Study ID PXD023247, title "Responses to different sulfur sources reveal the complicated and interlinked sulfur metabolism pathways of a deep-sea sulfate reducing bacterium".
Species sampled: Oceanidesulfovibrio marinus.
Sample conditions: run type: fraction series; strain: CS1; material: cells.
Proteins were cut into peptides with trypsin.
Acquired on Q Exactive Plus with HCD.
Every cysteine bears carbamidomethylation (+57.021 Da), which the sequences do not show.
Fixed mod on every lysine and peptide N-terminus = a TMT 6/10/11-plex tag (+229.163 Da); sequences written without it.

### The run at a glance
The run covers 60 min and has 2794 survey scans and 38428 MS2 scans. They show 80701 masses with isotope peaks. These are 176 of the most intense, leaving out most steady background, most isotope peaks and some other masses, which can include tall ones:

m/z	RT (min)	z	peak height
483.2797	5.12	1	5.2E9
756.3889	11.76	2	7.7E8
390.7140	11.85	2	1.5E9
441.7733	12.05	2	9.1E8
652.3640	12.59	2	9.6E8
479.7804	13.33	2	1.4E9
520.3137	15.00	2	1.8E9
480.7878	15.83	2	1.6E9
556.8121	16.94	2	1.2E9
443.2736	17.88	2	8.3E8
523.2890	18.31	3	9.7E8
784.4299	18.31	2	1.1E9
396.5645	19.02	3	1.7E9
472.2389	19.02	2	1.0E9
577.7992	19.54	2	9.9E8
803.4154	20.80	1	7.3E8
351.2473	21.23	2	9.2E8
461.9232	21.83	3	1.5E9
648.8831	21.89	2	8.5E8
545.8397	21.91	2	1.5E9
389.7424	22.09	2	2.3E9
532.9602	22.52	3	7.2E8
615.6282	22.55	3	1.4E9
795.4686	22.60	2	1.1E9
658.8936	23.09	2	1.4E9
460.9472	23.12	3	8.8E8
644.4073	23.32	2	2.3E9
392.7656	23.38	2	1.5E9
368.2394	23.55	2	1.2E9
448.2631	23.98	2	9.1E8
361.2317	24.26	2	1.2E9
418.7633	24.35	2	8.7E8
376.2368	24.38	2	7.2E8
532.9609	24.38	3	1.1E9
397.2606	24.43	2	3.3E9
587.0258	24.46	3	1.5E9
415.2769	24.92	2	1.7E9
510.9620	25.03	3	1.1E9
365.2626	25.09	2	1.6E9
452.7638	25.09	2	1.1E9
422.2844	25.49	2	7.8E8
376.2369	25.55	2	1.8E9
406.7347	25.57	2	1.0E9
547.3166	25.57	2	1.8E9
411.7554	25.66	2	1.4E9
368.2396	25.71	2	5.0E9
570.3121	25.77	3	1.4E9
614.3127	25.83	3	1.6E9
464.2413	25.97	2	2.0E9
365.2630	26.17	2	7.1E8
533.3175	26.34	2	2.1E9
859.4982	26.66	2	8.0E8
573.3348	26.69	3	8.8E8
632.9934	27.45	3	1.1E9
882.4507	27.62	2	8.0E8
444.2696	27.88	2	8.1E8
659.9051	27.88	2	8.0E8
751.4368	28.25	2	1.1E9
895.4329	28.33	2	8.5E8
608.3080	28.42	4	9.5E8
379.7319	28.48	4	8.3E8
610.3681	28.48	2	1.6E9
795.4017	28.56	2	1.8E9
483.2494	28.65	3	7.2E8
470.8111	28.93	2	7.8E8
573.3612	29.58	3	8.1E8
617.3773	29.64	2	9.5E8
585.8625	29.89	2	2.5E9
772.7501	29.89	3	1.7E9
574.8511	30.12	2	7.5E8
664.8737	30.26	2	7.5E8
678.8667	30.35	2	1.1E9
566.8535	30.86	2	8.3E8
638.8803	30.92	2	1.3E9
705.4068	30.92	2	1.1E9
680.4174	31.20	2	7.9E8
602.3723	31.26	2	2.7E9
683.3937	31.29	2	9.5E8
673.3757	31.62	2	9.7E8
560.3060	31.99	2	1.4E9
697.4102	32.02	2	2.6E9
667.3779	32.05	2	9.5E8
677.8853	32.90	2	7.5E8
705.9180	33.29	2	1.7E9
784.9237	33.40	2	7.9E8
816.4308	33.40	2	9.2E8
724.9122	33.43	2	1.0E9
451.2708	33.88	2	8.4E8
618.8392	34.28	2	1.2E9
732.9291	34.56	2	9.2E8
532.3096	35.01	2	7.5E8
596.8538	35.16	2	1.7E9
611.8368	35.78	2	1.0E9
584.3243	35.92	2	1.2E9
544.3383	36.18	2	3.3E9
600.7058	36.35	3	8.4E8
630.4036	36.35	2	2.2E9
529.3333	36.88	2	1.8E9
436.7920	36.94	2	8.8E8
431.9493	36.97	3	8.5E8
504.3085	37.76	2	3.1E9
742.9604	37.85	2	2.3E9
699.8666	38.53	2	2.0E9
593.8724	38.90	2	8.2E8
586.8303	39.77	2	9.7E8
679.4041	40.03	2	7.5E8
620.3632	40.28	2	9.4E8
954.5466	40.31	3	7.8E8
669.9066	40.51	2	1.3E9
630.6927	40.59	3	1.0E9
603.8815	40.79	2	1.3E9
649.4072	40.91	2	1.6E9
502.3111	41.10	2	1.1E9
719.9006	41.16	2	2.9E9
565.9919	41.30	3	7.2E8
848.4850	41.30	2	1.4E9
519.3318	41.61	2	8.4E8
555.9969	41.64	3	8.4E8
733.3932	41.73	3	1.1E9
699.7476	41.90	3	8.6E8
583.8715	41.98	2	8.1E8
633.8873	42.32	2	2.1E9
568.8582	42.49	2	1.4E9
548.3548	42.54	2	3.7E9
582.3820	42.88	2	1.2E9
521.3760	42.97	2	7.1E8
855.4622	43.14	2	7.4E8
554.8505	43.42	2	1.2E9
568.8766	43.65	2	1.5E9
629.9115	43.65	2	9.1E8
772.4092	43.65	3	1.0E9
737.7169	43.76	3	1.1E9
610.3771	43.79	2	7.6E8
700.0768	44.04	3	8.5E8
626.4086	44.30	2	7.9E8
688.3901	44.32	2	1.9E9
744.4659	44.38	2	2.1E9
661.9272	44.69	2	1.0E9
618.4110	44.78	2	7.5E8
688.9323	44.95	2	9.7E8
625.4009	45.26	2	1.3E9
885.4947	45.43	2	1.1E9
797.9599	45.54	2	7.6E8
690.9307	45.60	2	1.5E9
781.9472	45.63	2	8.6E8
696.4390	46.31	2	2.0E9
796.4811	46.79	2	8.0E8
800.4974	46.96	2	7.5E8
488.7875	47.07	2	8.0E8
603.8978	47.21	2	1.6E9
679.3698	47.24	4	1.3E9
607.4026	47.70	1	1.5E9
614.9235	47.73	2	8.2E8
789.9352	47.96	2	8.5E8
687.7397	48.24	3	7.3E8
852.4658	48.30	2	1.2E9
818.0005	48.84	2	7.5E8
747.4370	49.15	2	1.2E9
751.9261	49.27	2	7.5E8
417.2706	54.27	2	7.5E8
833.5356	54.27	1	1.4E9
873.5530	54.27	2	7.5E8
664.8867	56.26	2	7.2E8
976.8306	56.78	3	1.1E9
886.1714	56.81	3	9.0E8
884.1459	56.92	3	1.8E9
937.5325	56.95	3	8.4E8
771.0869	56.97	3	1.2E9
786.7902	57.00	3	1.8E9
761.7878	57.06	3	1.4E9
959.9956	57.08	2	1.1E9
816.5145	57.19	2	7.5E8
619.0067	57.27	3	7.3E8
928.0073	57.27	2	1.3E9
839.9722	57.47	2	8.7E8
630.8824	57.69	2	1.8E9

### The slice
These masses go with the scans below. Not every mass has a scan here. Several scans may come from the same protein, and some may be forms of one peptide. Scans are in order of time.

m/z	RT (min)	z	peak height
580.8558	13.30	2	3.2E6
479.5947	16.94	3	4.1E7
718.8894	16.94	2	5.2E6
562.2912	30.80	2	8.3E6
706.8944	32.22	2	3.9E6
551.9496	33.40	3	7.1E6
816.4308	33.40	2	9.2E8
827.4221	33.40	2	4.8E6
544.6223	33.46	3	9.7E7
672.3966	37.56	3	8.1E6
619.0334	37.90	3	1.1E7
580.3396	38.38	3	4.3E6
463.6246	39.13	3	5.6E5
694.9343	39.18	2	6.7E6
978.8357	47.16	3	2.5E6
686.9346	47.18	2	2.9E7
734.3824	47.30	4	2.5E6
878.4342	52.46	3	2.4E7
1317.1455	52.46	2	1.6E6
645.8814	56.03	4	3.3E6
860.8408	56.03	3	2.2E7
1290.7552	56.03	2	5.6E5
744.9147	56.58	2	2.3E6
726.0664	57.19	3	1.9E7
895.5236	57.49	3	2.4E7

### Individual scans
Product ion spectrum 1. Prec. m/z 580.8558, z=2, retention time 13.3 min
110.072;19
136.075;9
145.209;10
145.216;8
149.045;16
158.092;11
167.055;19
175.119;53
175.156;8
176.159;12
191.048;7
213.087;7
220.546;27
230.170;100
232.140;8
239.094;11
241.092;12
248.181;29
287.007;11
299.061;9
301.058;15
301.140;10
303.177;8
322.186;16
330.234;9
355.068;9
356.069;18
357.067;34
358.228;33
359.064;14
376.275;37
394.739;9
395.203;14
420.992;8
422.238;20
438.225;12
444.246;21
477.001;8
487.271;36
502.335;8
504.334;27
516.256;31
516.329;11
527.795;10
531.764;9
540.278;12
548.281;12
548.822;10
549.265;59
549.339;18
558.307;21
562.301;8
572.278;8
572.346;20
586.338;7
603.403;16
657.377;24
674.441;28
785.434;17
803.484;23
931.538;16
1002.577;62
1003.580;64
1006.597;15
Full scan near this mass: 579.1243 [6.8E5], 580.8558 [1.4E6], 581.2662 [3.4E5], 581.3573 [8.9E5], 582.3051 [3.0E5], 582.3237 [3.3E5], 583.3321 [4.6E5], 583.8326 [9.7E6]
Sequences that fit: unidentified

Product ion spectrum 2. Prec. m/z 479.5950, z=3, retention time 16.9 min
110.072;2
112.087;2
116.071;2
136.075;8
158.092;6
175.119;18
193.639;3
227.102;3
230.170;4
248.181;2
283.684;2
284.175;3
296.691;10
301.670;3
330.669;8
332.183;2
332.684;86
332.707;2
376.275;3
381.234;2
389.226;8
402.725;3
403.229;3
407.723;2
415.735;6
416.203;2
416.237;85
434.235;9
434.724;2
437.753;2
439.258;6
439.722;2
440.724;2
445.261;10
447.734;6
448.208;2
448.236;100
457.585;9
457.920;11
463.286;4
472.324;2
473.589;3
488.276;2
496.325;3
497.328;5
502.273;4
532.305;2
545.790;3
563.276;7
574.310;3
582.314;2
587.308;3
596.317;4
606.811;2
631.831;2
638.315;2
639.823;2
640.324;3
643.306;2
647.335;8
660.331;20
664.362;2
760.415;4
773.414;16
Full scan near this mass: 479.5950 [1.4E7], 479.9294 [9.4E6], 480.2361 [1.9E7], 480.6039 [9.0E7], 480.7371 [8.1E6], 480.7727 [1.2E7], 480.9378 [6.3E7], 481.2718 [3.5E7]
Sequences that fit:
* RYDLPESTAR, 0.99
Peaks accounted for:
  112.09 immonium R-NH3
  136.08 immonium Y
  158.09 y1-NH3
  175.12 y1
  193.64 b1 2+
  227.10 internal PE
  230.17 cleaved tag
  330.67 y6 2+
  332.68 b3 2+
  389.23 b4 2+
  434.24 y4
  437.75 b5 2+
  473.59 precursor-H2O 3+
  502.27 b6 2+
  532.31 b2-NH3
  545.79 b7 2+
  563.28 y5
  587.31 b8-H2O 2+
  596.32 b8 2+
  631.83 b9 2+
  643.31 y6-NH3
  647.34 b3-NH3
  660.33 y6
  664.36 b3
  760.42 b4-NH3
  773.41 y7

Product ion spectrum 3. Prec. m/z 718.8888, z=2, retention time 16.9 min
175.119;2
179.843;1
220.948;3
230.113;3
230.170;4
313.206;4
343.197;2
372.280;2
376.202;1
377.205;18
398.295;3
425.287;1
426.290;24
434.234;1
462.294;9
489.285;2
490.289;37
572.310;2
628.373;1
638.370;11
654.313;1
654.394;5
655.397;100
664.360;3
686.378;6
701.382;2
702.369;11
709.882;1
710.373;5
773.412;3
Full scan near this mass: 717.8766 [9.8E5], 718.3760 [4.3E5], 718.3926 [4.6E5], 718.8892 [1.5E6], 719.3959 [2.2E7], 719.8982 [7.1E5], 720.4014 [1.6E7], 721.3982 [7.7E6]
The same neutral mass as scan 2, at another charge and at about the same time. Recurring here: that scan's b3, y1, y4 and y7.
Sequences that fit:
* RYDLPESTAR, 0.90
Peaks accounted for:
  175.12 y1
  230.17 cleaved tag
  434.23 y4
  664.36 b3
  709.88 precursor-H2O 2+
  710.37 precursor-NH3 2+
  773.41 y7

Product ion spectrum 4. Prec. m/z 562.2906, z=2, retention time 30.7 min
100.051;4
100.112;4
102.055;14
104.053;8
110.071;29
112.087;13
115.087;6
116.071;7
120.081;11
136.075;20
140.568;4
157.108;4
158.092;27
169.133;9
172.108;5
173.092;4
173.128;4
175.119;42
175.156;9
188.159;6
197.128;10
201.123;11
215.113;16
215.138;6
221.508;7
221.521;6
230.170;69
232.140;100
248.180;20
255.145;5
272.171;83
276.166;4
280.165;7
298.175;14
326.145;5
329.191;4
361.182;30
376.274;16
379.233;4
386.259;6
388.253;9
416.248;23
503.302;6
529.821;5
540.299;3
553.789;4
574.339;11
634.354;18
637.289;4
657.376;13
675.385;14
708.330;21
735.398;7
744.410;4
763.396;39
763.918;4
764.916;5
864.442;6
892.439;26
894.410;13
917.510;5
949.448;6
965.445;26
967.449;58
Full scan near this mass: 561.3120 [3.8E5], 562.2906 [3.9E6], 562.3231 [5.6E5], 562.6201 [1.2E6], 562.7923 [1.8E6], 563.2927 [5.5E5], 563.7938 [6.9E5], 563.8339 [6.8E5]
Sequences that fit:
* WFAEEGR, 0.98
Peaks accounted for:
  102.06 immonium E
  112.09 immonium R-NH3
  120.08 immonium F
  157.11 y1-H2O
  158.09 y1-NH3
  175.12 y1
  215.11 y2-NH3
  230.17 cleaved tag
  232.14 y2
  361.18 y3
  388.25 a1
  416.25 b1
  634.35 b3
  708.33 y6
  735.40 a4
  763.40 b4
  864.44 a5
  892.44 b5

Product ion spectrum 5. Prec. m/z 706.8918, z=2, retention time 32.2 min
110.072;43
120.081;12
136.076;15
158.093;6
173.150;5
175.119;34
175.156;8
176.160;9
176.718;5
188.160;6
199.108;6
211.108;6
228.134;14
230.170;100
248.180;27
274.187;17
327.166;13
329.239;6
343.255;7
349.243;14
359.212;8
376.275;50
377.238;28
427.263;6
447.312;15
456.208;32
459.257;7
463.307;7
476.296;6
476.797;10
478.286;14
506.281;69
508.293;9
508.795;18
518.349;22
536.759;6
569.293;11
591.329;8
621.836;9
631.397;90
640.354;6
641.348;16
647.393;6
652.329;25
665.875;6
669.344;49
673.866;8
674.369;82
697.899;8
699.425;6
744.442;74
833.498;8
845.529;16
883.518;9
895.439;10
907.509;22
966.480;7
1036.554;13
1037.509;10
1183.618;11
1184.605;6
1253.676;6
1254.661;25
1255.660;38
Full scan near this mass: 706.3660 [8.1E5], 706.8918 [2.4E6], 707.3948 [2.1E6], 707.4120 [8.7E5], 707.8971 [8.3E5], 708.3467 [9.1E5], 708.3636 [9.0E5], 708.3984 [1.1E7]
Sequences that fit:
* FQ(deam)YPEAAK, 0.90
Peaks accounted for:
  120.08 immonium F
  136.08 immonium Y
  230.17 cleaved tag
  349.24 a1
  376.28 y1
  377.24 b1
  447.31 y2
  478.29 a2
  506.28 b2
  518.35 y3
  641.35 a3
  647.39 y4
  669.34 b3
  744.44 y5
  895.44 b5
  907.51 y6
  966.48 b6
  1036.55 y7
  1037.51 b7

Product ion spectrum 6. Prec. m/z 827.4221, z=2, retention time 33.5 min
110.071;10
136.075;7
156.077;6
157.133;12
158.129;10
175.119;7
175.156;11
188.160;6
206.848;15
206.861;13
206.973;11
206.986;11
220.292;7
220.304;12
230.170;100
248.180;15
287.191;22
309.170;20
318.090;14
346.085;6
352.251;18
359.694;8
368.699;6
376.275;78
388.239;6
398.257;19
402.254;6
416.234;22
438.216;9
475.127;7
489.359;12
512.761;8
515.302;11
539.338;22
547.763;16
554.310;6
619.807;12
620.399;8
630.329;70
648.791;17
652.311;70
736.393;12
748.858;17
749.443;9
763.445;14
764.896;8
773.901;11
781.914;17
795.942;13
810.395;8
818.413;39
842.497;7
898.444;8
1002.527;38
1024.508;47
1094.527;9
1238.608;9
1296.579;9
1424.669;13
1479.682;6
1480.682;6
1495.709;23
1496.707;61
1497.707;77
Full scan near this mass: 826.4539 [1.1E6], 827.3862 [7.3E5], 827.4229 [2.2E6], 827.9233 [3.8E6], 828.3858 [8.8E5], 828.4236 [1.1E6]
Sequences that fit:
* GEVDCGFVYK with a sodium ion in place of a proton (+21.982 Da) (unlocalised), 0.90
Peaks accounted for:
  136.08 immonium Y
  230.17 cleaved tag
  287.19 b1
  376.28 y1
  388.24 a2
  416.23 b2
  515.30 b3
  539.34 y2
  619.81 y8 2+
  620.40 y3-H2O
  652.31 b4
  818.41 precursor-H2O 2+
  842.50 y5
  1002.53 y6
  1238.61 y8

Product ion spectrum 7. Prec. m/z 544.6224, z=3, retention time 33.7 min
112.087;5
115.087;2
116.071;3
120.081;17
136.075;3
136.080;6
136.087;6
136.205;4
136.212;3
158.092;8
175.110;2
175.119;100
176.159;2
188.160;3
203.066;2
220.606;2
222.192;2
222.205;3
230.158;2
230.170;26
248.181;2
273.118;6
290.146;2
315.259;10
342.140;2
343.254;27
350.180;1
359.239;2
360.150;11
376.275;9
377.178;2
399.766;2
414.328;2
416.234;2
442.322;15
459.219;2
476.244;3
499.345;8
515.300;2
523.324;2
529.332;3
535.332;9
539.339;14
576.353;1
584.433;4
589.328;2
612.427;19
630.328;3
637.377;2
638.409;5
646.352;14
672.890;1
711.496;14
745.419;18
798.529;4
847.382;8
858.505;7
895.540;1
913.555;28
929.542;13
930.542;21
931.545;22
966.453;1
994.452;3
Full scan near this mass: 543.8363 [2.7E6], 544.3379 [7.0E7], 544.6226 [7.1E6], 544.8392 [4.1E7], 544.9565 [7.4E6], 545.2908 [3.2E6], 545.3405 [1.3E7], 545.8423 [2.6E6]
Relative to scan 6, this peptide measures about 21.98 Da lighter. The peaks in common include scan 6's b2, b3, y1 and y2. Moved by the same mass: scan 6's b4 to 630.33.
Sequences that fit:
* GEVDCGFVYK, 0.90
Peaks accounted for:
  120.08 immonium F
  136.08 immonium Y
  230.17 cleaved tag
  376.28 y1
  416.23 b2
  515.30 b3
  539.34 y2
  630.33 b4
  638.41 y3
  847.38 b6
  966.45 a7
  994.45 b7
Probably co-isolated: LVGIVSDR (2+, m/z 544.34): y1 175.12, y2 290.15, y3 377.18, b2 442.32, y4 476.24, b3 499.35, y5 589.33, b4 612.43, y6 646.35, b5 711.50, y7 745.42, b6 798.53, b7 913.56

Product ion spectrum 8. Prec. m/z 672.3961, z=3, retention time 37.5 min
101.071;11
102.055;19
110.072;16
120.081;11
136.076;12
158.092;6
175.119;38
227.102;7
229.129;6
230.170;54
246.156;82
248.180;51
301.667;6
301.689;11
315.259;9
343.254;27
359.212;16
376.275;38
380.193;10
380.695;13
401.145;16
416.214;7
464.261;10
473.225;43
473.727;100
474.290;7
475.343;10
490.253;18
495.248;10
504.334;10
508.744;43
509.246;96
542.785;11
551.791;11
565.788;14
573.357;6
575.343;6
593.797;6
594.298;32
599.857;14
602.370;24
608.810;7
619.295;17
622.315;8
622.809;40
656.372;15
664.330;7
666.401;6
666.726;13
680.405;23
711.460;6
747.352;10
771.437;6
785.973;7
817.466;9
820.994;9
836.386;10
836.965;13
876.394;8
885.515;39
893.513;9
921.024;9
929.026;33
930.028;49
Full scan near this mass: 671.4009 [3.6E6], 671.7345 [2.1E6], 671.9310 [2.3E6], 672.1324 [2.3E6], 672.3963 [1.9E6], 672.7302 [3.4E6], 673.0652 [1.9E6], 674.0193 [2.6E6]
Sequences that fit:
* LMTLEQGKPLAEAR, 0.99
Peaks accounted for:
  101.07 immonium Q
  102.06 immonium E
  158.09 y1-NH3
  175.12 y1
  229.13 y2-NH3
  230.17 cleaved tag
  246.16 y2
  315.26 a1
  343.25 b1
  474.29 b2
  575.34 b3
  599.86 y9 2+
  656.37 y6
  666.73 precursor-NH3 3+
  680.41 b8 2+
  817.47 b5
  820.99 b11 2+
  836.97 y13 2+
  885.52 b12 2+
  921.02 b13 2+

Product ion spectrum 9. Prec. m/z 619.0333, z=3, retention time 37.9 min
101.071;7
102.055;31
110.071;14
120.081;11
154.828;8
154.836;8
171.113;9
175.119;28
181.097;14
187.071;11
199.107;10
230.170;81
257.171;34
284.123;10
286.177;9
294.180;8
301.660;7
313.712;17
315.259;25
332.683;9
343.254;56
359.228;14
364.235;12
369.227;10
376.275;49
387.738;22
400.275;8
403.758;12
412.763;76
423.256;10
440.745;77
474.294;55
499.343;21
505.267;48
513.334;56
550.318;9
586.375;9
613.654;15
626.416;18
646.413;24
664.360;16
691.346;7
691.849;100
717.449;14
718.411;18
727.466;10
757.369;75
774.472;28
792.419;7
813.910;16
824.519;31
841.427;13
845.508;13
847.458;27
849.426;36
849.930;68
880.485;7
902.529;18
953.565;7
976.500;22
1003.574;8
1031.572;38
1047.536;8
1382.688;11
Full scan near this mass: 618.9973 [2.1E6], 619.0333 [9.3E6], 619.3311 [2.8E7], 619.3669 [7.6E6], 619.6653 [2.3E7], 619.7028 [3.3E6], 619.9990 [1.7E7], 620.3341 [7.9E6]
Sequences that fit:
* GIVFAGAGEPTLHK, 0.98
Peaks accounted for:
  102.06 immonium E
  110.07 immonium H
  120.08 immonium F
  230.17 cleaved tag
  257.17 y2 2+
  284.12 internal GEP
  313.71 y3 2+
  364.24 y4 2+
  376.28 y1
  400.28 b2
  403.76 y5-H2O 2+
  412.76 y5 2+
  499.34 b3
  513.33 y2
  626.42 y3
  646.41 b4
  717.45 b5
  727.47 y4
  774.47 b6
  824.52 y5
  845.51 b7
  902.53 b8
  953.57 y6
  1003.57 a9
  1031.57 b9

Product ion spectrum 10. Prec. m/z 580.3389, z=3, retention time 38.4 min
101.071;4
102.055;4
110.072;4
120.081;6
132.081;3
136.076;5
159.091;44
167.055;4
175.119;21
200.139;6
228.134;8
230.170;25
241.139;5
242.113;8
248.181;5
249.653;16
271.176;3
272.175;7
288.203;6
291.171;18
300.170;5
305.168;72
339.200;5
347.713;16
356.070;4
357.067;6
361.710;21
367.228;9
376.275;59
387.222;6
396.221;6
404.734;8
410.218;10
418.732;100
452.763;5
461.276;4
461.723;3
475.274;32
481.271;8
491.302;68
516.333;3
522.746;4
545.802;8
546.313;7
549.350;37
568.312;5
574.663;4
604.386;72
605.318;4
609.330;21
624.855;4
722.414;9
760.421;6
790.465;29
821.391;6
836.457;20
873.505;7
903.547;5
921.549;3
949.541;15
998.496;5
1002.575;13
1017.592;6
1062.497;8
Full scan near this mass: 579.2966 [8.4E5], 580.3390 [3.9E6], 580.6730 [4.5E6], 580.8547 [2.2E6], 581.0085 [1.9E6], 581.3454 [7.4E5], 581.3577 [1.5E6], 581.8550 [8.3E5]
Sequences that fit:
* HNQINLWLDK, 0.99
Peaks accounted for:
  101.07 immonium Q
  110.07 immonium H
  159.09 immonium W
  200.14 internal IN-CO
  228.13 internal IN
  230.17 cleaved tag
  241.14 b2 2+
  272.18 internal LW-CO
  300.17 internal LW
  305.17 b3 2+
  361.71 b4 2+
  367.23 b1
  376.28 y1
  387.22 y4-NH3 2+
  410.22 b5-NH3 2+
  418.73 b5 2+
  475.27 b6 2+
  481.27 b2
  491.30 y2
  568.31 b7 2+
  574.66 precursor-NH3 3+
  604.39 y3
  609.33 b3
  624.86 b8 2+
  722.41 b4
  790.47 y4
  836.46 b5
  903.55 y5
  921.55 a6
  949.54 b6
  1017.59 y6

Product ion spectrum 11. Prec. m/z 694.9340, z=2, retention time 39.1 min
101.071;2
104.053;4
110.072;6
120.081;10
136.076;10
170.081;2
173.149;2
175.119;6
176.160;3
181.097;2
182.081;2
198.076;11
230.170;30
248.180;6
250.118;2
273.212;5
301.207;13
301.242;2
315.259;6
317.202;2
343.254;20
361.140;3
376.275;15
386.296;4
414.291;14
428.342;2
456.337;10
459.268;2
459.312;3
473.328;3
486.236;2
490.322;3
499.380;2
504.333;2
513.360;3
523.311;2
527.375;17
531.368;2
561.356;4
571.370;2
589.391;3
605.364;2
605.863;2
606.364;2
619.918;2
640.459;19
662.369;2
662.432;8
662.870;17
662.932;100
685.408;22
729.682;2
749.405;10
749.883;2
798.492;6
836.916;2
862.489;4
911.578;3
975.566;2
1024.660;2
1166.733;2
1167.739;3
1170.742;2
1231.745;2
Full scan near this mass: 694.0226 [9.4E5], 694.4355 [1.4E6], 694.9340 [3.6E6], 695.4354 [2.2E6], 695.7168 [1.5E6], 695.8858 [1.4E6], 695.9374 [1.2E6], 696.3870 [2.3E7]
Sequences that fit:
* AIILPEM(ox)K, 0.99
Peaks accounted for:
  104.05 immonium M
  230.17 cleaved tag
  273.21 a1
  301.21 b1
  376.28 y1
  386.30 a2
  414.29 b2
  459.31 y2-CH4SO
  499.38 a3
  523.31 y2
  527.38 b3
  640.46 b4
  662.93 precursor-CH4SO 2+
  685.41 y4-CH4SO
  749.41 y4
  798.49 y5-CH4SO
  862.49 y5
  911.58 y6-CH4SO
  975.57 y6
  1024.66 y7-CH4SO

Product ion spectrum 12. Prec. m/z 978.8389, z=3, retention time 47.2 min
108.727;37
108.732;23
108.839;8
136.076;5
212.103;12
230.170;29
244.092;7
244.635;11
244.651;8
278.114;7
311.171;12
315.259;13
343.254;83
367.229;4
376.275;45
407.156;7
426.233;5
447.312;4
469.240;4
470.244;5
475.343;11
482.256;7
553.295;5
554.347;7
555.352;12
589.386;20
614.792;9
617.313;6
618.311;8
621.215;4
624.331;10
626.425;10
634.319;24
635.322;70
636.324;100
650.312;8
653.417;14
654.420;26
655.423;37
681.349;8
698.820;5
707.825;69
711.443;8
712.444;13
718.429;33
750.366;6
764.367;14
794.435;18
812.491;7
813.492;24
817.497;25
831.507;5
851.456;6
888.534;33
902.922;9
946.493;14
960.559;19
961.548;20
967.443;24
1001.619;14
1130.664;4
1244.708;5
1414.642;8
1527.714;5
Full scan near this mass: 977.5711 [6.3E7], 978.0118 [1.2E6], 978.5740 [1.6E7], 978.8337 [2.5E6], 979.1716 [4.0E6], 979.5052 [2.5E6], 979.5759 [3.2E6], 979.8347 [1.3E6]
Sequences that fit:
* HDAAGIGFDDADIYNEIAVENVK, 0.99
Peaks accounted for:
  136.08 immonium Y
  230.17 cleaved tag
  367.23 b1
  376.28 y1
  407.16 internal YNE
  426.23 b7 2+
  475.34 y2
  482.26 b2
  553.30 b3
  589.39 y3
  614.79 b10 2+
  624.33 b4
  650.31 b11 2+
  681.35 b5
  698.82 b12-H2O 2+
  707.83 b12 2+
  718.43 y4
  764.37 b13 2+
  794.44 b6
  817.50 y5
  851.46 b7
  888.53 y6
  902.92 b15 2+
  967.44 b16 2+
  1001.62 y7
  1130.66 y8
  1244.71 y9
  1414.64 b12
  1527.71 b13

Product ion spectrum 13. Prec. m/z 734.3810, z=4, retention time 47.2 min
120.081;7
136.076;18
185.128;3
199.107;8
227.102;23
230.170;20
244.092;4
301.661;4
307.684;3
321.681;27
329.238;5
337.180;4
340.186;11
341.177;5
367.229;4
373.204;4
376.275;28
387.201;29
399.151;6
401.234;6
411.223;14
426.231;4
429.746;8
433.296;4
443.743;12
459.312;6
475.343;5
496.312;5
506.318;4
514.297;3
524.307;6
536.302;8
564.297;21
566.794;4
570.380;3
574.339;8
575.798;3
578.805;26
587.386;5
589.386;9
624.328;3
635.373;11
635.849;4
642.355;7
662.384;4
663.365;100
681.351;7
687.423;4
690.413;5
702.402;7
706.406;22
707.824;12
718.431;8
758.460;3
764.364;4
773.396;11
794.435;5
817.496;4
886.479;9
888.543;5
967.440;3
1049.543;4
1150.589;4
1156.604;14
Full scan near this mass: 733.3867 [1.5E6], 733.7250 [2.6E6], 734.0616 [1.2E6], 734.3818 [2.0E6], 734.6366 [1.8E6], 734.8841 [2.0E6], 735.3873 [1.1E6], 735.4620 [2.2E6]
The same neutral mass as scan 12, in a different charge state and at about the same time. Shared peaks include that scan's b12 2+, b13 2+, b16 2+, y1, y2, y3, y4 and y5.
Sequences that fit:
* HDAAGIGFDDADIYNEIAVENVK, 0.99
Peaks accounted for:
  120.08 immonium F
  136.08 immonium Y
  230.17 cleaved tag
  341.18 b5 2+
  367.23 b1
  376.28 y1
  426.23 b7 2+
  475.34 y2
  589.39 y3
  624.33 b4
  681.35 b5
  707.82 b12 2+
  718.43 y4
  764.36 b13 2+
  794.44 b6
  817.50 y5
  967.44 b16 2+

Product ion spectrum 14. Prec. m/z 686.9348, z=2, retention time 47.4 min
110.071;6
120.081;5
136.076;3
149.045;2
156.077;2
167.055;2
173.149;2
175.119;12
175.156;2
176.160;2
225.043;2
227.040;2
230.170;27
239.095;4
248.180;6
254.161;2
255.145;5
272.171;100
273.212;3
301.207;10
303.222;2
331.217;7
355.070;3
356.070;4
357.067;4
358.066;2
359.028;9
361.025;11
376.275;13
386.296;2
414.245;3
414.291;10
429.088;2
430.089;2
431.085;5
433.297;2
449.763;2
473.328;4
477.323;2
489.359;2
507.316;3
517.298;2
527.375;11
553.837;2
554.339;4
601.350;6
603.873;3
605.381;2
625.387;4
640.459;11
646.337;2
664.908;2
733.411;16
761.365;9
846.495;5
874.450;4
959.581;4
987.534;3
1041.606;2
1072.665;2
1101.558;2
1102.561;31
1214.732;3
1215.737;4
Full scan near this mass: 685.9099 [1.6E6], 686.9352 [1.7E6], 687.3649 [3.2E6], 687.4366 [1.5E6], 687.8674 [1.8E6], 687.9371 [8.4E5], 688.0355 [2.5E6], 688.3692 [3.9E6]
Relative to scan 11, this peptide measures about 16.00 Da lighter. Recurring here: that scan's b1, b2, b3, b4 and y1. Moved by the same mass: scan 11's y2 to 507.32, y4 to 733.41, y5 to 846.50, y6 to 959.58.
Sequences that fit:
* AIILPEMK, 0.99
Peaks accounted for:
  230.17 cleaved tag
  273.21 a1
  301.21 b1
  376.28 y1
  386.30 a2
  414.29 b2
  507.32 y2
  527.38 b3
  640.46 b4
  733.41 y4
  846.50 y5
  959.58 y6
  1072.67 y7

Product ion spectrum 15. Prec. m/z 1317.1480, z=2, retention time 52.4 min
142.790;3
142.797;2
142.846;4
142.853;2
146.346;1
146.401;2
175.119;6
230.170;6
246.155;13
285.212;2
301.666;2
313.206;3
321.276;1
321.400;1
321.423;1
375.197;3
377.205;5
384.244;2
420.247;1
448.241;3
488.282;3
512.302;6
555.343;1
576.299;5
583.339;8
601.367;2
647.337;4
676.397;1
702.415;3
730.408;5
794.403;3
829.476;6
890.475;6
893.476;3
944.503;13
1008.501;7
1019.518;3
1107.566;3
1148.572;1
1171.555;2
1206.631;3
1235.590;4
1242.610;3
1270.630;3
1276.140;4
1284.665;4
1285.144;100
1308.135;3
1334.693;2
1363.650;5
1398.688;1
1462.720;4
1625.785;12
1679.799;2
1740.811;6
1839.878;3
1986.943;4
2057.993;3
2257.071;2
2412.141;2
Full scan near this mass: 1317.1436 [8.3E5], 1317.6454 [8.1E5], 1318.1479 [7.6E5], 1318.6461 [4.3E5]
Sequences that fit:
* M(ox)AQAFVDYVQSEEGMTLLEAR, 0.99
Peaks accounted for:
  175.12 y1
  230.17 cleaved tag
  246.16 y2
  375.20 y3
  377.21 b1
  384.24 b2-CH4SO
  420.25 a2
  448.24 b2
  488.28 y4
  512.30 b3-CH4SO
  576.30 b3
  583.34 b4-CH4SO
  601.37 y5
  647.34 b4
  702.42 y6
  730.41 b5-CH4SO
  794.40 b5
  829.48 b6-CH4SO
  890.48 y8
  893.48 b6
  944.50 b7-CH4SO
  1008.50 b7
  1019.52 y9
  1107.57 b8-CH4SO
  1171.56 b8
  1206.63 b9-CH4SO
  1235.59 y11
  1270.63 b9
  1285.14 precursor-CH4SO 2+
  1308.14 precursor-H2O 2+
  1334.69 b10-CH4SO
  1363.65 y12
  1398.69 b10
  1462.72 y13
  1625.79 y14
  1679.80 b13-CH4SO
  1740.81 y15
  1839.88 y16
  1986.94 y17
  2057.99 y18
  2257.07 y20

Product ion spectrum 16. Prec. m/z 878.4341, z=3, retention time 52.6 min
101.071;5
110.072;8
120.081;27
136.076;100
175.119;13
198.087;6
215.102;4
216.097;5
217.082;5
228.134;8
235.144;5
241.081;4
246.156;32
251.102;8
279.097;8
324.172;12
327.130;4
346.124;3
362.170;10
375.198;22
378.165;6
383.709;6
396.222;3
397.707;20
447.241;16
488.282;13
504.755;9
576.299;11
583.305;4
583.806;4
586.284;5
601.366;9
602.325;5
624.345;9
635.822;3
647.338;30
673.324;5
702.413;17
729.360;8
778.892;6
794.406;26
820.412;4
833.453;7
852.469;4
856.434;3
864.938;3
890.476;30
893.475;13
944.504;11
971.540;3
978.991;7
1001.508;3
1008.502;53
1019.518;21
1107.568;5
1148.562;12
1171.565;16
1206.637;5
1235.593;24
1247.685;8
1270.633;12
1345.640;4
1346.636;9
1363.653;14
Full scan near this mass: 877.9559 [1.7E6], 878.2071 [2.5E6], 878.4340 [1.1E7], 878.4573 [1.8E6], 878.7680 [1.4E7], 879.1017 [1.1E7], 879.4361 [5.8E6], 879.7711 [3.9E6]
The same neutral mass as scan 15, at another charge and at about the same time. Shared peaks include scan 15's y3, y4, y5, y6, y8, y9, y11 and y12.
Sequences that fit:
* M(ox)AQAFVDYVQSEEGMTLLEAR, 0.99
Peaks accounted for:
  101.07 immonium Q
  120.08 immonium F
  136.08 immonium Y
  175.12 y1
  198.09 internal QS-H2O
  215.10 internal VD
  216.10 internal QS
  217.08 internal SE
  228.13 internal VQ
  246.16 y2
  251.10 internal DY-CO
  279.10 internal DY
  346.12 internal SEE
  362.17 internal FVD
  375.20 y3
  378.17 internal VDY
  488.28 y4
  576.30 b3
  601.37 y5
  647.34 b4
  673.32 y12-H2O 2+
  702.41 y6
  794.41 b5
  833.45 y7
  890.48 y8
  893.48 b6
  944.50 b7-CH4SO
  1001.51 y9-H2O
  1008.50 b7
  1019.52 y9
  1107.57 b8-CH4SO
  1148.56 y10
  1171.57 b8
  1206.64 b9-CH4SO
  1235.59 y11
  1270.63 b9
  1345.64 y12-H2O
  1346.64 y12-NH3
  1363.65 y12

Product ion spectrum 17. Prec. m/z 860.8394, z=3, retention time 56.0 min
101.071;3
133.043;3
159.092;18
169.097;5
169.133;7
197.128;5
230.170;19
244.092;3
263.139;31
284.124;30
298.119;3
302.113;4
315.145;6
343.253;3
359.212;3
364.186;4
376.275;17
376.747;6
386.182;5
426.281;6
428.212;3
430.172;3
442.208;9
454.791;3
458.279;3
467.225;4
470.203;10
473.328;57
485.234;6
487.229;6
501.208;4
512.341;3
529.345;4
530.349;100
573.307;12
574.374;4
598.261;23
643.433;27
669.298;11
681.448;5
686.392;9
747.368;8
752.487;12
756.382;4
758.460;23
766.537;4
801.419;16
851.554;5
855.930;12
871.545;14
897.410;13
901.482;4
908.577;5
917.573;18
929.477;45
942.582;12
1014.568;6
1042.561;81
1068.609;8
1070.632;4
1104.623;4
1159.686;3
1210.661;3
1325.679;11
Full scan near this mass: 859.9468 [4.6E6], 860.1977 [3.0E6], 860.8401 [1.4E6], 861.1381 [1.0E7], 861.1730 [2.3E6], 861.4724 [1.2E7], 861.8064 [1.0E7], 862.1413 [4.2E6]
Sequences that fit:
* IGPALAVGCPVVIKPASQTPF, 0.90
Peaks accounted for:
  101.07 immonium Q
  133.04 immonium C(cam)
  230.17 cleaved tag
  263.14 y2
  343.25 b1
  364.19 y3
  681.45 b5
  747.37 y7
  752.49 b6
  851.55 b7
  908.58 b8
  917.57 b14 2+
  1068.61 b9
  1104.62 y8
  1159.69 b19 2+

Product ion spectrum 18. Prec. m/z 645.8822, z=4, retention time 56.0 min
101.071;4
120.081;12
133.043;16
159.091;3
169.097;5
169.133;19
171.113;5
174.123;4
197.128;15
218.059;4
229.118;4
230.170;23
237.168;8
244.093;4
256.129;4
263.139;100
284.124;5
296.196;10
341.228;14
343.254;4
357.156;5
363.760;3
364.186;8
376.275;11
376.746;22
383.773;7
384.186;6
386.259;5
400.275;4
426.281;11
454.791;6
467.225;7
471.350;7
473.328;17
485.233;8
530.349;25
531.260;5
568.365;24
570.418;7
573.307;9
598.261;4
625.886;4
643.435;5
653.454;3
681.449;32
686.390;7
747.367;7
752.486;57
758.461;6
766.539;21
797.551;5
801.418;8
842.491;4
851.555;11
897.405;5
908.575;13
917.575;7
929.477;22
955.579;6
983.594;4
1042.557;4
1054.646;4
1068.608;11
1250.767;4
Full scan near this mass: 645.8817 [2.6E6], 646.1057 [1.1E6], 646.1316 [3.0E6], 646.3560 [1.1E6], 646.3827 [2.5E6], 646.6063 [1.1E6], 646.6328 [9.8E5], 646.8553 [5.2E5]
The same neutral mass as scan 17, in a different charge state and at about the same time. The peaks in common include that scan's b6, b7, b8, b9, b14 2+, y2, y3 and y7.
Sequences that fit:
* IGPALAVGCPVVIKPASQTPF, 0.99
Peaks accounted for:
  101.07 immonium Q
  120.08 immonium F
  133.04 immonium C(cam)
  169.10 internal PA
  169.13 internal PV-CO
  171.11 internal AV
  197.13 internal PV
  218.06 internal GC
  230.17 cleaved tag
  256.13 internal PAS
  263.14 y2
  296.20 internal PVV
  343.25 b1
  357.16 internal CPV
  364.19 y3
  384.19 internal PASQ
  400.28 b2
  471.35 internal IK
  485.23 internal PASQT
  568.37 b4
  570.42 internal VIK
  653.45 a5
  681.45 b5
  747.37 y7
  752.49 b6
  766.54 internal PVVIK
  851.56 b7
  908.58 b8
  917.58 b14 2+
  1068.61 b9

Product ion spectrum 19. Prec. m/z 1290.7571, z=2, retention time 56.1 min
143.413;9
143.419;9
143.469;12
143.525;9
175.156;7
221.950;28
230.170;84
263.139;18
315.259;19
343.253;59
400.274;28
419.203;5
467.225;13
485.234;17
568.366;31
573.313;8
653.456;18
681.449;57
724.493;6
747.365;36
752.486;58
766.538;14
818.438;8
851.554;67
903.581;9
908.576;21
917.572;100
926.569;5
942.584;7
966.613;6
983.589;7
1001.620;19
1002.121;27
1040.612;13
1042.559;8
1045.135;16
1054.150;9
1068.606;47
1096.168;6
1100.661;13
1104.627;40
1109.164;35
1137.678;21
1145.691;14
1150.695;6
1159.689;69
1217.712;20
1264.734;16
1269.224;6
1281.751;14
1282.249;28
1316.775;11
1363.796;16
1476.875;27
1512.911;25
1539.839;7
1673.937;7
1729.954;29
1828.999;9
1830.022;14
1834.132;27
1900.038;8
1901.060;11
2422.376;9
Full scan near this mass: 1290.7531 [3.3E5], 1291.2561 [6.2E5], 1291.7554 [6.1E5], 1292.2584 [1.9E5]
Same neutral mass as scan 18, at another charge and at about the same time. Shared peaks include scan 18's b5, b6, b7, b8, b9, b14 2+, y2 and y7.
Sequences that fit:
* IGPALAVGCPVVIKPASQTPF, 0.99
Peaks accounted for:
  230.17 cleaved tag
  263.14 y2
  315.26 a1
  343.25 b1
  400.27 b2
  485.23 internal PASQT
  568.37 b4
  653.46 a5
  681.45 b5
  724.49 a6
  747.37 y7
  752.49 b6
  766.54 internal PVVIK
  851.55 b7
  908.58 b8
  917.57 b14 2+
  1001.62 b16 2+
  1002.12 b16 2+ 13C
  1040.61 a9
  1045.14 b17 2+
  1068.61 b9
  1100.66 b18-NH3 2+
  1104.63 y8
  1109.16 b18 2+
  1159.69 b19 2+
  1217.71 y9
  1264.73 b11
  1281.75 precursor-H2O 2+
  1282.25 precursor-NH3 2+
  1316.78 y10
  1363.80 b12
  1476.88 b13
  1512.91 y12
  1729.95 y14
  1829.00 y15
  1834.13 b14
  1900.04 y16

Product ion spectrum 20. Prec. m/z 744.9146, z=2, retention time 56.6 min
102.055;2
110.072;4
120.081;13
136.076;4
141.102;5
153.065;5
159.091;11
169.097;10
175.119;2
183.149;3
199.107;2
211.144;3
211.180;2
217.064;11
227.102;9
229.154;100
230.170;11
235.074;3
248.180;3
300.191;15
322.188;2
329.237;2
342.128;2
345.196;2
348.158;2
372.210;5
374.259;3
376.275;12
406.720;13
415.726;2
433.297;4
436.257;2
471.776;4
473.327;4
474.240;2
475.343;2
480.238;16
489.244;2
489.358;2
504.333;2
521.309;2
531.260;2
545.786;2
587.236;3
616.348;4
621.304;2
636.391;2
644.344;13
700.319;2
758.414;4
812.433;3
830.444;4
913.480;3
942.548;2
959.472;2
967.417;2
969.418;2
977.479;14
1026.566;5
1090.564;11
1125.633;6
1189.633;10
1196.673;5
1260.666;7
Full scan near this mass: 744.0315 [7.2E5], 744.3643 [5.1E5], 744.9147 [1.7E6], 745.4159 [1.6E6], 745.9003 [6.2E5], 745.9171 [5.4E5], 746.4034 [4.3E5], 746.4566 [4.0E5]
Sequences that fit:
* DEGIVSM(ox)LVAPL, 0.99
Peaks accounted for:
  102.06 immonium E
  141.10 internal AP-CO
  169.10 internal AP
  211.14 y2-H2O
  217.06 internal SM(ox)-H2O
  229.15 y2
  230.17 cleaved tag
  235.07 internal SM(ox)
  300.19 y3
  345.20 b1
  348.16 internal SM(ox)L
  474.24 b2
  531.26 b3
  616.35 a4
  644.34 b4
  812.43 b6-H2O
  830.44 b6
  913.48 b7-CH4SO
  959.47 b7-H2O
  977.48 b7
  1026.57 b8-CH4SO
  1090.56 b8
  1125.63 b9-CH4SO
  1189.63 b9
  1196.67 b10-CH4SO
  1260.67 b10

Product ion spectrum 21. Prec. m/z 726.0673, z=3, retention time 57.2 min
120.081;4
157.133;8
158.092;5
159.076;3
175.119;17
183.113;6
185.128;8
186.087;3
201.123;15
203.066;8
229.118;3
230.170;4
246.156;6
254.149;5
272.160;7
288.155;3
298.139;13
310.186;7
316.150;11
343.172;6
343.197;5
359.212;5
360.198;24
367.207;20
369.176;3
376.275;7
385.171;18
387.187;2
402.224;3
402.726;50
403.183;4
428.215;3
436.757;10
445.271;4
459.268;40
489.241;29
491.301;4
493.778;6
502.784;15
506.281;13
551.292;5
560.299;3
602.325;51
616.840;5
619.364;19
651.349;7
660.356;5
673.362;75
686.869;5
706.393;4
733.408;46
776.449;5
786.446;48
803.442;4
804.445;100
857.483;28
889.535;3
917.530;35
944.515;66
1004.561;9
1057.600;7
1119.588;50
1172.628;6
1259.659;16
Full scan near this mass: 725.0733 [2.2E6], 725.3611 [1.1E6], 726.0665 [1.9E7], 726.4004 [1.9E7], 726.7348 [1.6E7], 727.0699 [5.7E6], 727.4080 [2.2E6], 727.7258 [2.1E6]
Sequences that fit:
* EFLNAISDISALAIENAR, 0.99
Peaks accounted for:
  120.08 immonium F
  157.13 internal AI-CO
  158.09 y1-NH3
  159.08 internal SA
  175.12 y1
  183.11 internal IS-H2O
  185.13 internal AI
  186.09 internal NA
  201.12 internal IS
  203.07 internal SD
  229.12 internal DI
  230.17 cleaved tag
  246.16 y2
  254.15 internal AIS-H2O
  272.16 internal AIS
  298.14 internal ISD-H2O
  316.15 internal ISD
  343.17 y3-NH3
  343.20 internal SALA
  359.21 b1
  360.20 y3
  387.19 internal AISD
  403.18 internal SDIS
  428.22 internal AIEN
  489.24 y4
  506.28 b2
  602.33 y5
  619.36 b3
  673.36 y6
  686.87 y13 2+
  733.41 b4
  776.45 a5
  786.45 y7
  804.45 b5
  857.48 y8
  889.54 a6
  917.53 b6
  944.52 y9
  1004.56 b7
  1057.60 y10
  1119.59 b8
  1172.63 y11
  1259.66 y12

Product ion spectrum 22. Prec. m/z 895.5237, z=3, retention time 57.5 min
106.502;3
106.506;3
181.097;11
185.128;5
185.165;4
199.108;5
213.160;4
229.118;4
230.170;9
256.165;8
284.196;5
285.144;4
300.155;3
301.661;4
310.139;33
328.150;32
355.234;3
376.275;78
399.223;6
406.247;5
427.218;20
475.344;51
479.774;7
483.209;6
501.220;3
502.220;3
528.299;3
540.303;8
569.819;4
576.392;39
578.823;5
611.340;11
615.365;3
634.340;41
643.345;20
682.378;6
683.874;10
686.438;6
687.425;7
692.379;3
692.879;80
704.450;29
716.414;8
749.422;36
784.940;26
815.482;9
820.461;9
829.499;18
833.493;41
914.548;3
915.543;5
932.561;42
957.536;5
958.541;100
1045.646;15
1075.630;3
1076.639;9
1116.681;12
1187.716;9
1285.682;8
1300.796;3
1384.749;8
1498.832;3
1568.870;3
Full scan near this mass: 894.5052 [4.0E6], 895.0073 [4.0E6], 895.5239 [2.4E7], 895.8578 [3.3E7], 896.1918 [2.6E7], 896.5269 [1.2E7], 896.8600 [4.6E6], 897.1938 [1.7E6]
Sequences that fit:
* AINSTLEPTEVIAAIVEQTVK, 0.99
Peaks accounted for:
  181.10 internal PT-H2O
  185.13 internal IA
  185.17 internal VI-CO
  199.11 internal PT
  213.16 internal VI
  229.12 internal EV
  230.17 cleaved tag
  256.17 internal IAA
  284.20 internal VIA
  310.14 internal EPT-H2O
  328.15 internal EPT
  355.23 internal VIAA
  376.28 y1
  427.22 internal PTEV
  475.34 y2
  540.30 internal PTEVI
  576.39 y3
  611.34 internal PTEVIA
  615.37 b4
  686.44 y4-H2O
  687.43 y4-NH3
  704.45 y4
  716.41 b5
  815.48 y13 2+
  829.50 b6
  833.49 y5
  914.55 y6-H2O
  932.56 y6
  958.54 b7
  1045.65 y7
  1116.68 y8
  1187.72 y9
  1285.68 b10
  1300.80 y10
  1384.75 b11
  1568.87 b13

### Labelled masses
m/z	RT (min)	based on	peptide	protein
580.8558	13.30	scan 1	no label	-
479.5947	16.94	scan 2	RYDLPESTAR	Helix-turn-helix domain-containing protein (A0ABX6NGM3)
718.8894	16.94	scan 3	RYDLPESTAR	Helix-turn-helix domain-containing protein (A0ABX6NGM3)
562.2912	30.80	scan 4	WFAEEGR	NAD-dependent succinate-semialdehyde dehydrogenase (A0ABX6NEH9)
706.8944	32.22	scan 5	FQ(deam)YPEAAK	GAF domain-containing protein (A0A6P1ZK94)
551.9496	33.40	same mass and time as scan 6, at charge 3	GEVDCGFVYK + a sodium ion in place of a proton (+21.982 Da) (site open)	modA
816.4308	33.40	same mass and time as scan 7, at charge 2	GEVDCGFVYK	modA
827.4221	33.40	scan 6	GEVDCGFVYK plus a sodium ion in place of a proton (+21.982 Da), site not determined	modA
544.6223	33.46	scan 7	GEVDCGFVYK	modA
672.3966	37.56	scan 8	LMTLEQGKPLAEAR	NAD-dependent succinate-semialdehyde dehydrogenase (A0ABX6NEH9)
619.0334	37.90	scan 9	GIVFAGAGEPTLHK	Radical SAM protein (A0ABX6NAL8)
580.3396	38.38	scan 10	HNQINLWLDK	Radical SAM protein (A0ABX6NAL8)
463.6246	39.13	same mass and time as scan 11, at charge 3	AIILPEM(ox)K	Helix-turn-helix domain-containing protein (A0ABX6NGM3)
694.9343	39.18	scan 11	AIILPEM(ox)K	Helix-turn-helix domain-containing protein (A0ABX6NGM3)
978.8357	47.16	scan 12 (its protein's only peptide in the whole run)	HDAAGIGFDDADIYNEIAVENVK	Nucleoside deaminase (A0ABX6NNU7) (rests on one peptide)
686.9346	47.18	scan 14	AIILPEMK	Helix-turn-helix domain-containing protein (A0ABX6NGM3)
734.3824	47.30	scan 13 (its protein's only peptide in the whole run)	HDAAGIGFDDADIYNEIAVENVK	Nucleoside deaminase (A0ABX6NNU7) (rests on one peptide)
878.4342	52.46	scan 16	M(ox)AQAFVDYVQSEEGMTLLEAR	modA
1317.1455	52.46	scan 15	M(ox)AQAFVDYVQSEEGMTLLEAR	modA
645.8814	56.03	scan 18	IGPALAVGCPVVIKPASQTPF	NAD-dependent succinate-semialdehyde dehydrogenase (A0ABX6NEH9)
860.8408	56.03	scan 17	IGPALAVGCPVVIKPASQTPF	NAD-dependent succinate-semialdehyde dehydrogenase (A0ABX6NEH9)
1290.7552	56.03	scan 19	IGPALAVGCPVVIKPASQTPF	NAD-dependent succinate-semialdehyde dehydrogenase (A0ABX6NEH9)
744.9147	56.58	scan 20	DEGIVSM(ox)LVAPL	GAF domain-containing protein (A0A6P1ZK94)
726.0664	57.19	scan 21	EFLNAISDISALAIENAR	GAF domain-containing protein (A0A6P1ZK94)
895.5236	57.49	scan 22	AINSTLEPTEVIAAIVEQTVK	GAF domain-containing protein (A0A6P1ZK94)

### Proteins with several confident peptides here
- Scans 2, 3, 11 and 14: 2 peptides of Helix-turn-helix domain-containing protein (E8L03_10230, A0ABX6NGM3). These scans cover residues 22-31 and 61-68 of its 203 residues.
- Scans 4, 8, 17, 18 and 19: 3 peptides of NAD-dependent succinate-semialdehyde dehydrogenase (E8L03_07105, A0ABX6NEH9). These scans cover residues 93-106, 118-124 and 167-187 of its 485 residues.
- Scans 5, 20, 21 and 22: 4 peptides of GAF domain-containing protein (DQK91_11215, A0A6P1ZK94). These scans cover residues 17-37, 102-121 and 147-164 of its 186 residues.
- Scans 6, 7, 15 and 16: 2 peptides of Molybdate ABC transporter substrate-binding protein (modA, A0A6P1ZHP4). These scans cover residues 183-192 and 229-249 of its 254 residues.
- Scans 9 and 10: 2 peptides of Radical SAM protein (E8L03_01285, A0ABX6NAL8). These scans cover residues 104-117 and 359-368 of its 379 residues.